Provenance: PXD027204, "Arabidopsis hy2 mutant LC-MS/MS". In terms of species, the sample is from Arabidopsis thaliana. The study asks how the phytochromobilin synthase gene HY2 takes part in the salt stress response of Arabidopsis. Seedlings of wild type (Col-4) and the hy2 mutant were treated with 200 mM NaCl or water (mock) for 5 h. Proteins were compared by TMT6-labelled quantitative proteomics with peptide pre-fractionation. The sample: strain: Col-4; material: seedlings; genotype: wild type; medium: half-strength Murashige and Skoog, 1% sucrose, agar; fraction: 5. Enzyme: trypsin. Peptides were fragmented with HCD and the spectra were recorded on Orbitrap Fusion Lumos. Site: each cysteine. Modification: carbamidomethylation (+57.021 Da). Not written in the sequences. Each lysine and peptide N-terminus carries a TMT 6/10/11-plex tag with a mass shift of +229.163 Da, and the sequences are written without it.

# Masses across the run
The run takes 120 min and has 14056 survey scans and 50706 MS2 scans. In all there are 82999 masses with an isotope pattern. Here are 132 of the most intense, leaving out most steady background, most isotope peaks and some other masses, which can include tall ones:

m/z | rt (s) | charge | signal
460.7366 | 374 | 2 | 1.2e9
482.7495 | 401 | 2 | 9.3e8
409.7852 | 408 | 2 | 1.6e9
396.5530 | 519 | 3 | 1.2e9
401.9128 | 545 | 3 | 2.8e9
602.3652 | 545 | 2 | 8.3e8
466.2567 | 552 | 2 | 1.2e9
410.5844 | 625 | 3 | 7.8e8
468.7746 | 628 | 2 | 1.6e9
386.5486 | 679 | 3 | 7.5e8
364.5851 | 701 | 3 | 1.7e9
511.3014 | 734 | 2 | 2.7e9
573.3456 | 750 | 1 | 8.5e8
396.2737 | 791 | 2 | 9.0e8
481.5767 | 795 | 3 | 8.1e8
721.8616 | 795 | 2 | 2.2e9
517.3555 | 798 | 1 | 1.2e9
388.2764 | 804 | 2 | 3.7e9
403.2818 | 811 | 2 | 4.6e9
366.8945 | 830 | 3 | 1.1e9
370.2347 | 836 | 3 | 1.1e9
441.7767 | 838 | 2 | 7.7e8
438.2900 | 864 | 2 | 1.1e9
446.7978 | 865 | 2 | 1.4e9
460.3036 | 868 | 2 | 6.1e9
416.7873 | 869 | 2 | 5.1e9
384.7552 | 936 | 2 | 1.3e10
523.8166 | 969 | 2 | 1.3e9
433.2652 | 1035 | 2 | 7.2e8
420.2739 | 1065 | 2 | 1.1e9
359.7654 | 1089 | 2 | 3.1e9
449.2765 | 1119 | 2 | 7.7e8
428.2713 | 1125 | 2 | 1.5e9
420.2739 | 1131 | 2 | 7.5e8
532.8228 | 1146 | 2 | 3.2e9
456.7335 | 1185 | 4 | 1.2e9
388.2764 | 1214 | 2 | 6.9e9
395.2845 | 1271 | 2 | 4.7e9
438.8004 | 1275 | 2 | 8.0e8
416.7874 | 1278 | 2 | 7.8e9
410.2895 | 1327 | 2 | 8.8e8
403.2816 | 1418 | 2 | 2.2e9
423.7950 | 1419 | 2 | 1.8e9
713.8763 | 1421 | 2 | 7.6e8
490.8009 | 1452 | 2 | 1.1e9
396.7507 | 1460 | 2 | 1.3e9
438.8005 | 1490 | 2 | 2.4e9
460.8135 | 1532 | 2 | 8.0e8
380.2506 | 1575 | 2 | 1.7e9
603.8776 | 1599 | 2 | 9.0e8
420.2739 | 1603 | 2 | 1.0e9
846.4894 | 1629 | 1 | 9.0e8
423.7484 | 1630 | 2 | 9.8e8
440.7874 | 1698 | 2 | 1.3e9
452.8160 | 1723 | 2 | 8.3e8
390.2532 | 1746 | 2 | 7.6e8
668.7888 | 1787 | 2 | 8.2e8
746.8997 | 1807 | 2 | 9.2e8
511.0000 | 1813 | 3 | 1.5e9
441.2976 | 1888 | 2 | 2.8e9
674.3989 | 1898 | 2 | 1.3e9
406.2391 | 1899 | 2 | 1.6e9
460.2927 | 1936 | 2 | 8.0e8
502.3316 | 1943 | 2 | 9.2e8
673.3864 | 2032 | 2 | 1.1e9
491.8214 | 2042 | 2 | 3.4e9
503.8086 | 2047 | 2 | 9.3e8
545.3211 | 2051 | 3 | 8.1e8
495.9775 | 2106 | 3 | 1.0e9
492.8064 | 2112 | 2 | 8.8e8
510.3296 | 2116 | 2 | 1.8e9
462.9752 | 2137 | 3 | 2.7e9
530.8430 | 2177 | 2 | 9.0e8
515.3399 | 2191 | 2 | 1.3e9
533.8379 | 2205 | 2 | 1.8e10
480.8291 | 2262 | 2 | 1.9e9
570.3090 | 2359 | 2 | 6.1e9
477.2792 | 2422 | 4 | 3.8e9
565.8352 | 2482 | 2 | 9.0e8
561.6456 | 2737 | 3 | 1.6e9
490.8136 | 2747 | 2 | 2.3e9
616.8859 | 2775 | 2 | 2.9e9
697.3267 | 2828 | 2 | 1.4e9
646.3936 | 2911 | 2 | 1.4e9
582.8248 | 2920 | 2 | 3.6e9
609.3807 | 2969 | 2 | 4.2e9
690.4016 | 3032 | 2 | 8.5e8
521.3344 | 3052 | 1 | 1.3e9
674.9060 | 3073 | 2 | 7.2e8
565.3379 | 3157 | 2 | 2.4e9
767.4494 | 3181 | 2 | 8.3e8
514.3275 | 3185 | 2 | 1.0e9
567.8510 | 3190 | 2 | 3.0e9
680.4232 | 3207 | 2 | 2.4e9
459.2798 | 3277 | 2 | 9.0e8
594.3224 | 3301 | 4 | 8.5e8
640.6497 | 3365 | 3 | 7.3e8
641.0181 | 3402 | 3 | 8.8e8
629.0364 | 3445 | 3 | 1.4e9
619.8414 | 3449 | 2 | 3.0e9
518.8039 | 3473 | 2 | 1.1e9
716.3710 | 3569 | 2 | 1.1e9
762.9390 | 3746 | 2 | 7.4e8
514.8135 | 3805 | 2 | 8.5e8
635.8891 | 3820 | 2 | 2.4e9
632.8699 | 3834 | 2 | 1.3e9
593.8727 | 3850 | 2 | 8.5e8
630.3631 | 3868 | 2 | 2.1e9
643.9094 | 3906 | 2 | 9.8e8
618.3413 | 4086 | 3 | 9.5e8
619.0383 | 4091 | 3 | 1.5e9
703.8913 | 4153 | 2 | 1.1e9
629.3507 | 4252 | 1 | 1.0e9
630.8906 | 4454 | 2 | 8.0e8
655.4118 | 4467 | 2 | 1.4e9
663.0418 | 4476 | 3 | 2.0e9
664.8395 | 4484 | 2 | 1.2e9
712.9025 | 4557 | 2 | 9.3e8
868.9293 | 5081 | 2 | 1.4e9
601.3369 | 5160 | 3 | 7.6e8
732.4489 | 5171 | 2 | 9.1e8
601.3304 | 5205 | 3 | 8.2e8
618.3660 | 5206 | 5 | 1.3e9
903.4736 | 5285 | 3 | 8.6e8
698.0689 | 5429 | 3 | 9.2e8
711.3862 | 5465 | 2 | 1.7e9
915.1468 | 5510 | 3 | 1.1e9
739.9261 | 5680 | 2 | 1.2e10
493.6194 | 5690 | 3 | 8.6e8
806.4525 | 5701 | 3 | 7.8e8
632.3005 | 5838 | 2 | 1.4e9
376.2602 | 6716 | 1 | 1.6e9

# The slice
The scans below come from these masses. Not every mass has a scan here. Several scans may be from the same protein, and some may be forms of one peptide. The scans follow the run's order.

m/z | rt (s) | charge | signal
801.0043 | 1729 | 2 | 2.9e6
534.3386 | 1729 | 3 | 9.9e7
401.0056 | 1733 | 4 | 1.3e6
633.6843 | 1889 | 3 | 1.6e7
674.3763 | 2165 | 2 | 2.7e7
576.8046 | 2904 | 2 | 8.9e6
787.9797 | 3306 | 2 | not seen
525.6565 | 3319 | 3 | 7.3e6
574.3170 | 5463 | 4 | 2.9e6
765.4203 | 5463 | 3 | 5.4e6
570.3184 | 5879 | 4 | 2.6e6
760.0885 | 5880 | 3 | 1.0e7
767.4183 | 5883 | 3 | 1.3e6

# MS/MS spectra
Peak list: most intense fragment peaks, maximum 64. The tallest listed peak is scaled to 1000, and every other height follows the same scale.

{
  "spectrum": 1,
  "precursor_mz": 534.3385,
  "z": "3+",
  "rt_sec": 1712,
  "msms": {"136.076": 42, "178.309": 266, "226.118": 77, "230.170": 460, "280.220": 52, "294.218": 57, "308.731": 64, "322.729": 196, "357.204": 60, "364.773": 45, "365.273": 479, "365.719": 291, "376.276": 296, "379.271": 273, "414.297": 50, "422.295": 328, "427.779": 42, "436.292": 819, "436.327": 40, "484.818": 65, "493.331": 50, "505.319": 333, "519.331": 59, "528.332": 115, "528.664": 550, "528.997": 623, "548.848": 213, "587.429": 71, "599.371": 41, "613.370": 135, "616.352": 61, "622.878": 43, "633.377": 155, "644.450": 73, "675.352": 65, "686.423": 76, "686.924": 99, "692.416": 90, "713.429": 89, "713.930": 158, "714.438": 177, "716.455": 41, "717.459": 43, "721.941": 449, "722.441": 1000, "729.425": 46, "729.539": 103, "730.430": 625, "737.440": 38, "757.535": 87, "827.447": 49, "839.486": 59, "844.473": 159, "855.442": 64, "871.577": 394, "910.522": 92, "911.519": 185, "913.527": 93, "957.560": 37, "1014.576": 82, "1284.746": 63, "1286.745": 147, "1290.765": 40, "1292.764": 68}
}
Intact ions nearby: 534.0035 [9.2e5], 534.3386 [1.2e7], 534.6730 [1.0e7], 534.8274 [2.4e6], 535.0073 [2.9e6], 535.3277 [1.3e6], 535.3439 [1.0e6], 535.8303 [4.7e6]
Sequence: KGINPQEK
ID confidence: almost certain
Protein: Ferredoxin--nitrite reductase, chloroplastic (NIR1, Q39161)
Annotated peaks: int. PQ at 226.118, whole tag at 230.170, b1^2 at 294.218, b2^2 at 322.729, y4-NH3^2 at 357.204, y4^2 at 365.719, y1 at 376.276, b3^2 at 379.271, b4-NH3^2 at 427.779, b4^2 at 436.292, b5^2 at 484.818, y2 at 505.319, precursor-H2O^3 at 528.332, precursor-NH3^3 at 528.664, precursor-NH3^3 iso1 at 528.997, b6^2 at 548.848, b1 at 587.429, b7^2 at 613.370, y3-NH3 at 616.352, y3 at 633.377, b2 at 644.450, a3 at 729.539, y4 at 730.430, b3 at 757.535, y5-NH3 at 827.447, y5 at 844.473, b4 at 871.577, y6 at 957.560, y7 at 1014.576

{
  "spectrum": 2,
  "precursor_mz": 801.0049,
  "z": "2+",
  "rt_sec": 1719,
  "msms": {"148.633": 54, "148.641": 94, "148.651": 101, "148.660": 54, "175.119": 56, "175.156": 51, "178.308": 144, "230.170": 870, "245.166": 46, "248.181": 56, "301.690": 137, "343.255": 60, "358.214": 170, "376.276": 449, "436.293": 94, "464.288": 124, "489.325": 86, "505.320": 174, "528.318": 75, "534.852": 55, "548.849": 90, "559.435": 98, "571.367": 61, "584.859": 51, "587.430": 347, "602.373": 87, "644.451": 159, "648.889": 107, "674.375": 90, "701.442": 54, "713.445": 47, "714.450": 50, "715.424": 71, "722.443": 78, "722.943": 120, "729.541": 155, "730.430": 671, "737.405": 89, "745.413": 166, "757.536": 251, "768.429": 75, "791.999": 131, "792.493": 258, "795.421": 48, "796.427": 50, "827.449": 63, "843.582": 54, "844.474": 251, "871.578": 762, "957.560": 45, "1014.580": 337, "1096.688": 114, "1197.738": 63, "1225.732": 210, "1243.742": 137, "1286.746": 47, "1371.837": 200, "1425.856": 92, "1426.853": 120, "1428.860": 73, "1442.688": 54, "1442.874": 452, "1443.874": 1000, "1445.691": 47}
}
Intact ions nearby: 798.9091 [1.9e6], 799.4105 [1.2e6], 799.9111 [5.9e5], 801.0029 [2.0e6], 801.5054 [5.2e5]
The same neutral mass as scan 1, at another charge and at about the same time. Shared peaks include that scan's b4^2, b6^2, y1, y2, y4, y5, y6 and y7.
Sequence: KGINPQEK
ID confidence: almost certain
Protein: Ferredoxin--nitrite reductase, chloroplastic (NIR1, Q39161)
Annotated peaks: whole tag at 230.170, y1 at 376.276, b4^2 at 436.293, y2 at 505.320, b6^2 at 548.849, a1 at 559.435, b1 at 587.430, b2 at 644.451, a3 at 729.541, y4 at 730.430, b3 at 757.536, precursor-H2O^2 at 791.999, precursor-NH3^2 at 792.493, y5-NH3 at 827.449, a4 at 843.582, y5 at 844.474, b4 at 871.578, y6 at 957.560, y7 at 1014.580, b6 at 1096.688, a7 at 1197.738, b7 at 1225.732

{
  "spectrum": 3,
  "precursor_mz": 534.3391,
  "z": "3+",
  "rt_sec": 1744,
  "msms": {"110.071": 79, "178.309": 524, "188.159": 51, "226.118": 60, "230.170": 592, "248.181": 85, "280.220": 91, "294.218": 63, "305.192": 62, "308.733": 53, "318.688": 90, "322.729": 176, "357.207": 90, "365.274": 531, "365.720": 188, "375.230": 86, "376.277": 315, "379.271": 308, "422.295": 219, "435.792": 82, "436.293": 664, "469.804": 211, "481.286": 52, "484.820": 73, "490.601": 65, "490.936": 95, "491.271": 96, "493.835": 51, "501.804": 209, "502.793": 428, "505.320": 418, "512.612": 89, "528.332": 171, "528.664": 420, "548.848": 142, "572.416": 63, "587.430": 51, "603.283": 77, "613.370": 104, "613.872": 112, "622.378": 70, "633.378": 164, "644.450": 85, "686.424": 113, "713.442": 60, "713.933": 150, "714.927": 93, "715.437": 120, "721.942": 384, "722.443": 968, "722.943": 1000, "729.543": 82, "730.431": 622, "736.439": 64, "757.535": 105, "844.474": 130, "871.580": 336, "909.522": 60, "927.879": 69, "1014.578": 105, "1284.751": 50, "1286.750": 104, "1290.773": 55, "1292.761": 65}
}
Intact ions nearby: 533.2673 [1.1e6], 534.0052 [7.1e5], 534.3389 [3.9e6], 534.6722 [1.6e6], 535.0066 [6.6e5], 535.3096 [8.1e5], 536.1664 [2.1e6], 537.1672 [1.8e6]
Same neutral mass as scan 2, in a different charge state and at about the same time. Shared peaks include scan 2's b4, b4^2, b6^2, y1, y2, y4, y5 and y7.
Sequence: KGINPQEK
ID confidence: almost certain
Protein: Ferredoxin--nitrite reductase, chloroplastic (NIR1, Q39161)
Annotated peaks: whole tag at 230.170, b1^2 at 294.218, b2^2 at 322.729, y4-NH3^2 at 357.207, y4^2 at 365.720, y1 at 376.277, b3^2 at 379.271, b4^2 at 436.293, b5^2 at 484.820, y2 at 505.320, precursor-H2O^3 at 528.332, precursor-NH3^3 at 528.664, b6^2 at 548.848, b1 at 587.430, b7^2 at 613.370, b7^2 iso1 at 613.872, y3 at 633.378, b2 at 644.450, a3 at 729.543, y4 at 730.431, b3 at 757.535, y5 at 844.474, b4 at 871.580, y7 at 1014.578

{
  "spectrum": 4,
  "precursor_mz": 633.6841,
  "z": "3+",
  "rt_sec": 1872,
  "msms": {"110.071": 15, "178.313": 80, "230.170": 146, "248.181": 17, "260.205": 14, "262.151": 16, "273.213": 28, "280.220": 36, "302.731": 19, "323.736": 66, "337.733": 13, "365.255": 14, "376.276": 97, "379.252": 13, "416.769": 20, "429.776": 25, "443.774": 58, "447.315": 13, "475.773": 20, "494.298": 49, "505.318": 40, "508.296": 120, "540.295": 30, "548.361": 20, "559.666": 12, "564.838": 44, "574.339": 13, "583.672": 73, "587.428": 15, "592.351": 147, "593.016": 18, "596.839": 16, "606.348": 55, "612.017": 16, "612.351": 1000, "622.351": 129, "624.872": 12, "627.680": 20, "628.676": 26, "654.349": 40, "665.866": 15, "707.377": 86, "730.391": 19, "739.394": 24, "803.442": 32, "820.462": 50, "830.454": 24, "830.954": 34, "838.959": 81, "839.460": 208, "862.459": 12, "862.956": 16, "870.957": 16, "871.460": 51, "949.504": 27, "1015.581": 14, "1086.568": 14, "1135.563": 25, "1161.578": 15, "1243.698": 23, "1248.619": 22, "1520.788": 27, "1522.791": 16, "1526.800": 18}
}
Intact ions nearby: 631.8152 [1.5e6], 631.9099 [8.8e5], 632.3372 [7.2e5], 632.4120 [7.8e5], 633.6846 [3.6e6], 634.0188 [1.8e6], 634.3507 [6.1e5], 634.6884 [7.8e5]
Sequence: KSM[Oxidation]EELDSEK
ID confidence: almost certain
Protein: Ferredoxin--nitrite reductase, chloroplastic (NIR1, Q39161)
Annotated peaks: whole tag at 230.170, b2^2 at 337.733, y1 at 376.276, b4^2 at 475.773, y2 at 505.318, b5^2 at 540.295, y3-H2O at 574.339, b1 at 587.428, y3 at 592.351, b6^2 at 596.839, precursor-CH4SO^3 at 612.351, precursor-H2O^3 at 627.680, b7^2 at 654.349, y4 at 707.377, y5-NH3 at 803.442, y5 at 820.462, y6 at 949.504, b5-CH4SO at 1015.581, y8-CH4SO at 1161.578, b7-CH4SO at 1243.698, y9-CH4SO at 1248.619

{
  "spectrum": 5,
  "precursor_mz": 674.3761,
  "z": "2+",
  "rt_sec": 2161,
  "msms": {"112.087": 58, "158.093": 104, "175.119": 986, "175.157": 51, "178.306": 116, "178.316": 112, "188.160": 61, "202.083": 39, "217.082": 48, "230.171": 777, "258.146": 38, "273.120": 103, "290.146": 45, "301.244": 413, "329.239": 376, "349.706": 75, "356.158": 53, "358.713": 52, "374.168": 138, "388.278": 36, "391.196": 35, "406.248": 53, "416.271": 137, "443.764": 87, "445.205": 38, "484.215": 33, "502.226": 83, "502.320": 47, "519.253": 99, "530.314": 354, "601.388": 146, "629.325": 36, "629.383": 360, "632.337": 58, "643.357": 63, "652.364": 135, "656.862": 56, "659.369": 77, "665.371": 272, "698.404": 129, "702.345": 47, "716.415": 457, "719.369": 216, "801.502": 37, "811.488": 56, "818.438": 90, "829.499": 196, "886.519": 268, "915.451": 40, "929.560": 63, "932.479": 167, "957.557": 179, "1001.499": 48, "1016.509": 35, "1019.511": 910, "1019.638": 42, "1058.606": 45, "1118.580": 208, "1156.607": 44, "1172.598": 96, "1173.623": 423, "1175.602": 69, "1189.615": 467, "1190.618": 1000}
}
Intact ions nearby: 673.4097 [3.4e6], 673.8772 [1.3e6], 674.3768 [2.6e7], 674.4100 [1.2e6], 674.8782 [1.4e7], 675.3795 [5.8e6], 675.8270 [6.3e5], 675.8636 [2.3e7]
Sequence: VSNVSLGATDR
ID confidence: almost certain
Protein: Uncharacterized protein AT4g17720 (dl4895c, O23612)
Annotated peaks: R-NH3 immonium at 112.087, y1-NH3 at 158.093, y1 at 175.119, int. SN at 202.083, int. TD at 217.082, whole tag at 230.171, int. SLG at 258.146, y2-NH3 at 273.120, y2 at 290.146, a1 at 301.244, b1 at 329.239, y3-NH3 at 374.168, a2 at 388.278, y3 at 391.196, b2 at 416.271, y4-NH3 at 445.205, y5-NH3 at 502.226, a3 at 502.320, y5 at 519.253, b3 at 530.314, a4 at 601.388, b4 at 629.383, y6 at 632.337, precursor-H2O^2 at 665.371, b5-H2O at 698.404, y7-NH3 at 702.345, b5 at 716.415, y7 at 719.369, a6 at 801.502, b6-H2O at 811.488, y8 at 818.438, b6 at 829.499, b7 at 886.519, y9-NH3 at 915.451, a8 at 929.560, y9 at 932.479, b8 at 957.557, y10-H2O at 1001.499, y10 at 1019.511, b9 at 1058.606, b10-NH3 at 1156.607, b10 at 1173.623

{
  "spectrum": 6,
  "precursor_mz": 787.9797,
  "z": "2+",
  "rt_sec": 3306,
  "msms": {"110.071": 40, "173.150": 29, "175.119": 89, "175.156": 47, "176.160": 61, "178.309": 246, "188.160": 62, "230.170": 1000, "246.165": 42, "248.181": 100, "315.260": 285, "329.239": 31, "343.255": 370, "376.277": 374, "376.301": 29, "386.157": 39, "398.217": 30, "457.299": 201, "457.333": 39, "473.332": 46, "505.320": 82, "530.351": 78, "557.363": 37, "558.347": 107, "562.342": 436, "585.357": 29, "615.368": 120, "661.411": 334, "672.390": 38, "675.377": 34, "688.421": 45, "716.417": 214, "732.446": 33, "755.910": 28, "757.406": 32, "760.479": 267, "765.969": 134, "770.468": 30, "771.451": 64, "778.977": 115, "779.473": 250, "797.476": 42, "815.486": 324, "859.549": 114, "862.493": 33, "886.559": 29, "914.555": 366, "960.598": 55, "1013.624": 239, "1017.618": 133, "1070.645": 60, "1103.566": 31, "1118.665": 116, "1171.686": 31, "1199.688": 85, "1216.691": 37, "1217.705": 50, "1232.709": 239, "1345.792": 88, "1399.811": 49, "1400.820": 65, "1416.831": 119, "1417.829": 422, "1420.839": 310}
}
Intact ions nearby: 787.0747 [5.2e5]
Sequence: INTGTVVVGEK
ID confidence: almost certain
Protein: Uncharacterized protein AT4g17720 (dl4895c, O23612)
Annotated peaks: whole tag at 230.170, a1 at 315.260, b1 at 343.255, y1 at 376.277, b2 at 457.299, y2 at 505.320, a3 at 530.351, b3 at 558.347, y3 at 562.342, b4 at 615.368, y4 at 661.411, a5 at 688.421, b5 at 716.417, y5 at 760.479, precursor-H2O^2 at 778.977, precursor-NH3^2 at 779.473, b6-H2O at 797.476, b6 at 815.486, y6 at 859.549, a7 at 886.559, b7 at 914.555, y7 at 960.598, b8 at 1013.624, y8 at 1017.618, b9 at 1070.645, y9 at 1118.665, a10 at 1171.686, b10 at 1199.688, y10 at 1232.709

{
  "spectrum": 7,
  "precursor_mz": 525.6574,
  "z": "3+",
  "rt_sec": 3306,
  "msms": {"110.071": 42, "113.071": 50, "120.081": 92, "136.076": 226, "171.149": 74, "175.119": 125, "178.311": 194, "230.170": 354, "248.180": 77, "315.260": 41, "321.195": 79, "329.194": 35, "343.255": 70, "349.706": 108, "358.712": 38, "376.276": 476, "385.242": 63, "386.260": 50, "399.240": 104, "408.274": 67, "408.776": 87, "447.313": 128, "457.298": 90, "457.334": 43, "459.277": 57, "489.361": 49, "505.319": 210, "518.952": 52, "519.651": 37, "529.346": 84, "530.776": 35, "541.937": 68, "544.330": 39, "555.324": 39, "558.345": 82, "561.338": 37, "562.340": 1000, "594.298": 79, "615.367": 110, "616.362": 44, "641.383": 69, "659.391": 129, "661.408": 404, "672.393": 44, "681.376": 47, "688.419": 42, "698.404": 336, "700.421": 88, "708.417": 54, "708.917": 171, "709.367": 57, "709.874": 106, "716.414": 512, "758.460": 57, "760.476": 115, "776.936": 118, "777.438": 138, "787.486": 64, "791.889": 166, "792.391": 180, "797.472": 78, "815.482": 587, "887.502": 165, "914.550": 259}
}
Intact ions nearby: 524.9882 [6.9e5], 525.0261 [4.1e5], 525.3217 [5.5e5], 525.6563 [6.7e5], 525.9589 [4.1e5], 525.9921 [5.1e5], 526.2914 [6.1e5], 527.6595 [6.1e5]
The same neutral mass as scan 6, in a different charge state and at about the same time. The peaks in common include that scan's b5, b6, b7, y1, y2, y3, y4 and y5.
Sequence: INTGTVVVGEK
ID confidence: almost certain
Protein: Uncharacterized protein AT4g17720 (dl4895c, O23612)
Annotated peaks: whole tag at 230.170, a1 at 315.260, b1 at 343.255, y1 at 376.276, b2 at 457.298, y2 at 505.319, precursor-H2O^3 at 519.651, y3-H2O at 544.330, b3 at 558.345, y3 at 562.340, b4 at 615.367, y4 at 661.408, a5 at 688.419, b5-H2O at 698.404, b5 at 716.414, y5 at 760.476, a6 at 787.486, b6-H2O at 797.472, b6 at 815.482, b7 at 914.550

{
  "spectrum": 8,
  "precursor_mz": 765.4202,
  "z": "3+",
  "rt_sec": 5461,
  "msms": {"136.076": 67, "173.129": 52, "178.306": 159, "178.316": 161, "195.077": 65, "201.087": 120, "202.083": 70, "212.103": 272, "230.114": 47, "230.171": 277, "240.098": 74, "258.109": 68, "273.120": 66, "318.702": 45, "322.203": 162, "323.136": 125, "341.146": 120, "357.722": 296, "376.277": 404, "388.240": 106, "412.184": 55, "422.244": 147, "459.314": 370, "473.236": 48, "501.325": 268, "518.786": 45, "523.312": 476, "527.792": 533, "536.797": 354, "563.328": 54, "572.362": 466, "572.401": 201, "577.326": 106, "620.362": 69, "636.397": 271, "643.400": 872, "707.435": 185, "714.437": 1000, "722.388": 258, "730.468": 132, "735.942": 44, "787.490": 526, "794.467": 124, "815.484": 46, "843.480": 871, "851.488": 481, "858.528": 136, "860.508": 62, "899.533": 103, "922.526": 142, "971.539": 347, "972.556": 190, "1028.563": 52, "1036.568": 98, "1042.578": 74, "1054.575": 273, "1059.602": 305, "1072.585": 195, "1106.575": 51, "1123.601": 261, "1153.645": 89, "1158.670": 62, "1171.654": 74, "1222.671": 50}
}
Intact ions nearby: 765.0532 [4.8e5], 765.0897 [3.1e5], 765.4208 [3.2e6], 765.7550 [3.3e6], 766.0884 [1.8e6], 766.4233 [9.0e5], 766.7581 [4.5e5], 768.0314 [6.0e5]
Sequence: SAIAAAEQTVSNAGSAIM[Oxidation]K
ID confidence: almost certain
Protein: Uncharacterized protein AT4g17720 (dl4895c, O23612)
Annotated peaks: int. AE at 201.087, int. SN at 202.083, int. QT-H2O at 212.103, int. QT at 230.114, whole tag at 230.171, int. EQ-H2O at 240.098, int. EQ at 258.109, int. SNA at 273.120, y3^2 at 318.702, y1 at 376.277, b2 at 388.240, y2-CH4SO at 459.314, b3 at 501.325, y8^2 at 518.786, y2 at 523.312, b4 at 572.362, y3-CH4SO at 572.401, y3 at 636.397, b5 at 643.400, y4 at 707.435, b6 at 714.437, y5-CH4SO at 730.468, y6-CH4SO at 787.490, y5 at 794.467, a7 at 815.484, b7 at 843.480, y6 at 851.488, y7-CH4SO at 858.528, y7 at 922.526, b8 at 971.539, y8 at 1036.568, b9-H2O at 1054.575, y9-CH4SO at 1059.602, b9 at 1072.585, y9-NH3 at 1106.575, y9 at 1123.601, b10-H2O at 1153.645, y10-CH4SO at 1158.670, b10 at 1171.654, y10 at 1222.671

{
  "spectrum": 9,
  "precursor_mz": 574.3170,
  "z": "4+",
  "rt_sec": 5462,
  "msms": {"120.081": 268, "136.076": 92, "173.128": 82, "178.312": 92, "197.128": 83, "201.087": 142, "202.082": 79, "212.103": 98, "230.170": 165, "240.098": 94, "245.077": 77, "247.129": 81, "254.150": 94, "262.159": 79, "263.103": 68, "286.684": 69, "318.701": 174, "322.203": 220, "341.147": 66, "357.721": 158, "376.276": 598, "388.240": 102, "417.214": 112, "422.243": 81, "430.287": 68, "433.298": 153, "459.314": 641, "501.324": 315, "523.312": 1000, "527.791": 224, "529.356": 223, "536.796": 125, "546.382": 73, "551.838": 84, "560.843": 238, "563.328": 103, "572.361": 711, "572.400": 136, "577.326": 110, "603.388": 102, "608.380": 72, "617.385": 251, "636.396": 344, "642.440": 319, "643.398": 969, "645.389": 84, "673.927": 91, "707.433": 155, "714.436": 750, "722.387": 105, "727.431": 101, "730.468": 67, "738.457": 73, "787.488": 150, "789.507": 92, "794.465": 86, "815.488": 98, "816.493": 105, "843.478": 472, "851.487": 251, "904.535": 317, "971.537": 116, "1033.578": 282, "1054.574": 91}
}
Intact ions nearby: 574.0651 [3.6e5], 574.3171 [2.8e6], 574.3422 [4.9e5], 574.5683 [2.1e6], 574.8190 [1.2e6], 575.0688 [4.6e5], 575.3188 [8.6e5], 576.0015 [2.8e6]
The same neutral mass as scan 8, in a different charge state and at about the same time. Shared peaks include scan 8's b8, y1, y2, y3, y3^2, y4, y5 and y6.
Sequence: SAIAAAEQTVSNAGSAIM[Oxidation]K
ID confidence: almost certain
Protein: Uncharacterized protein AT4g17720 (dl4895c, O23612)
Annotated peaks: int. AE at 201.087, int. SN at 202.082, whole tag at 230.170, y2^2 at 262.159, y3^2 at 318.701, y1 at 376.276, b2 at 388.240, y2-CH4SO at 459.314, b3 at 501.324, y2 at 523.312, b4 at 572.361, y3-CH4SO at 572.400, y3 at 636.396, b5 at 643.398, y4 at 707.433, b6 at 714.436, y5-CH4SO at 730.468, y6-CH4SO at 787.488, y5 at 794.465, a7 at 815.488, b7 at 843.478, y6 at 851.487, b8 at 971.537, b9-H2O at 1054.574

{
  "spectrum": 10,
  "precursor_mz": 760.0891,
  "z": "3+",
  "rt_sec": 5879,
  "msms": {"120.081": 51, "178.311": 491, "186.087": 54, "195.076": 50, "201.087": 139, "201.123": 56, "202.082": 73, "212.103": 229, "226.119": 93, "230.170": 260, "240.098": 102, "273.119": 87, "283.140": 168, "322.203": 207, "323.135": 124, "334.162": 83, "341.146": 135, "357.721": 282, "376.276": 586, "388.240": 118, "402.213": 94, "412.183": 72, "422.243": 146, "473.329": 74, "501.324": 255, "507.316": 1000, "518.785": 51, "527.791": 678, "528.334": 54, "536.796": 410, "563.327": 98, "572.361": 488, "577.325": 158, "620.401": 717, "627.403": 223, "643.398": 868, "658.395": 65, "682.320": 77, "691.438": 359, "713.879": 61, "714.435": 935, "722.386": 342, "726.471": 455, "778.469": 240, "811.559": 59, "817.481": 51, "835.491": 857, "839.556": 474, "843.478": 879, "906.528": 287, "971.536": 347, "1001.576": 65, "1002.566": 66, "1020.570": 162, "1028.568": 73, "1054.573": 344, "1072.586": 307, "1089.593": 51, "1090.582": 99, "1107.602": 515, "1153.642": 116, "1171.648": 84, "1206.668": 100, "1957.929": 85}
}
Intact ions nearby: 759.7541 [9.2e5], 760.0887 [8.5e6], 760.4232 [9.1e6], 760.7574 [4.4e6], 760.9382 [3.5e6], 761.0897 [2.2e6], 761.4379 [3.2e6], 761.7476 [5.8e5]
Against scan 8, the neutral mass is about 15.99 Da lighter. The peaks in common include scan 8's b4, b5, b6, b7, b8, b9, b10 and y1. Moved by the same mass: that scan's y2 to 507.316, y3 to 620.401, y4 to 691.438, y5 to 778.469, y6 to 835.491.
Sequence: SAIAAAEQTVSNAGSAIMK
ID confidence: almost certain
Protein: Uncharacterized protein AT4g17720 (dl4895c, O23612)
Annotated peaks: int. NA at 186.087, int. AE at 201.087, int. TV at 201.123, int. SN at 202.082, whole tag at 230.170, int. SNA at 273.119, y1 at 376.276, b2 at 388.240, a3 at 473.329, b3 at 501.324, y2 at 507.316, b4 at 572.361, y3 at 620.401, b5 at 643.398, y4 at 691.438, b6 at 714.435, y5 at 778.469, y6-H2O at 817.481, y6 at 835.491, b7 at 843.478, y7 at 906.528, b8 at 971.536, y8-H2O at 1002.566, y8 at 1020.570, b9-H2O at 1054.573, b9 at 1072.586, y9-H2O at 1089.593, y9-NH3 at 1090.582, y9 at 1107.602, b10-H2O at 1153.642, b10 at 1171.648, y10 at 1206.668

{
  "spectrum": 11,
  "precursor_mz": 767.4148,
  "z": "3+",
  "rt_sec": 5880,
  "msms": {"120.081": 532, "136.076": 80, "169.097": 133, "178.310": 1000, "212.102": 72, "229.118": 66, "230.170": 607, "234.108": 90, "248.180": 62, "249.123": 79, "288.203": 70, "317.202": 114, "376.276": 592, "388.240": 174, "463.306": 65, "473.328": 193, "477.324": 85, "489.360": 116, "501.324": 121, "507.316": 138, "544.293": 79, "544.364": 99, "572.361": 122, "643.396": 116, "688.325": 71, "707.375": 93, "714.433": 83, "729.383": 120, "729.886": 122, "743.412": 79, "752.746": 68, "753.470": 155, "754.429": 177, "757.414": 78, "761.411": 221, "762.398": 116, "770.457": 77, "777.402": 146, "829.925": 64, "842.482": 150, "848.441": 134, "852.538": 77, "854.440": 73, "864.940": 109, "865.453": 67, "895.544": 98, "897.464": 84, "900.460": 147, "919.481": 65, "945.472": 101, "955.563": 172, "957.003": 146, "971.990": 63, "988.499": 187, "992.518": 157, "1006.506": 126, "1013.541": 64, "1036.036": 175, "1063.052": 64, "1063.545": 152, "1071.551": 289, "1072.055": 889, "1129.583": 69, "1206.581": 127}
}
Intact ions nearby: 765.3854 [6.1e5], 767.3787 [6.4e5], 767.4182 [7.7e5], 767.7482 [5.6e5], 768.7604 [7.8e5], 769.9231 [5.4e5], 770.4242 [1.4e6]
Relative to scan 10, the neutral mass is about 21.98 Da heavier. Recurring here: scan 10's b2, b3, b4, b5, b6, y1 and y2. Moved by the same mass: scan 10's b7 to 865.453.
Sequence: SAIAAAEQTVSNAGSAIMK with a sodium ion in place of a proton (+21.982 Da) (unlocalised)
ID confidence: highly likely
Protein: Uncharacterized protein AT4g17720 (dl4895c, O23612)
Annotated peaks: whole tag at 230.170, b1 at 317.202, y1 at 376.276, b2 at 388.240, a3 at 473.328, b3 at 501.324, y2 at 507.316, a4 at 544.364, b4 at 572.361, b5 at 643.396, b6 at 714.433, precursor-H2O^3 at 761.411, y15^2 at 864.940, b7 at 865.453, y16^2 at 900.460, y17^2 at 957.003, y18^2 at 992.518

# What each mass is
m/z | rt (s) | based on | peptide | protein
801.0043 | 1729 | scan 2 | KGINPQEK | NIR1
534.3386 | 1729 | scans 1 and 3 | KGINPQEK | NIR1
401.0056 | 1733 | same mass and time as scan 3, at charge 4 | KGINPQEK | NIR1
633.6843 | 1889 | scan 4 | KSM[Oxidation]EELDSEK | NIR1
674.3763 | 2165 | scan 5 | VSNVSLGATDR | Uncharacterized protein AT4g17720 (O23612)
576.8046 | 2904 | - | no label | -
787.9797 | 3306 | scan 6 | INTGTVVVGEK | Uncharacterized protein AT4g17720 (O23612)
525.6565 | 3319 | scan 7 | INTGTVVVGEK | Uncharacterized protein AT4g17720 (O23612)
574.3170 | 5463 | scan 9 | SAIAAAEQTVSNAGSAIM[Oxidation]K | Uncharacterized protein AT4g17720 (O23612)
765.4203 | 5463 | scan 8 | SAIAAAEQTVSNAGSAIM[Oxidation]K | Uncharacterized protein AT4g17720 (O23612)
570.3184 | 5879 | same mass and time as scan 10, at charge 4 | SAIAAAEQTVSNAGSAIMK | Uncharacterized protein AT4g17720 (O23612)
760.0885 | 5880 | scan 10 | SAIAAAEQTVSNAGSAIMK | Uncharacterized protein AT4g17720 (O23612)
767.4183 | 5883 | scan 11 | SAIAAAEQTVSNAGSAIMK plus a sodium ion in place of a proton (+21.982 Da), site not determined | Uncharacterized protein AT4g17720 (O23612)

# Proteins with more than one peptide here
- Scans 1, 2, 3 and 4: 2 peptides of Ferredoxin--nitrite reductase, chloroplastic (NIR1, Q39161). These scans cover residues 65-72 and 94-103 of its 586 residues.
- Scans 5, 6, 7, 8, 9, 10 and 11: 3 peptides of Uncharacterized protein AT4g17720 (dl4895c, O23612). These scans cover residues 6-16, 168-178 and 194-212 of its 321 residues.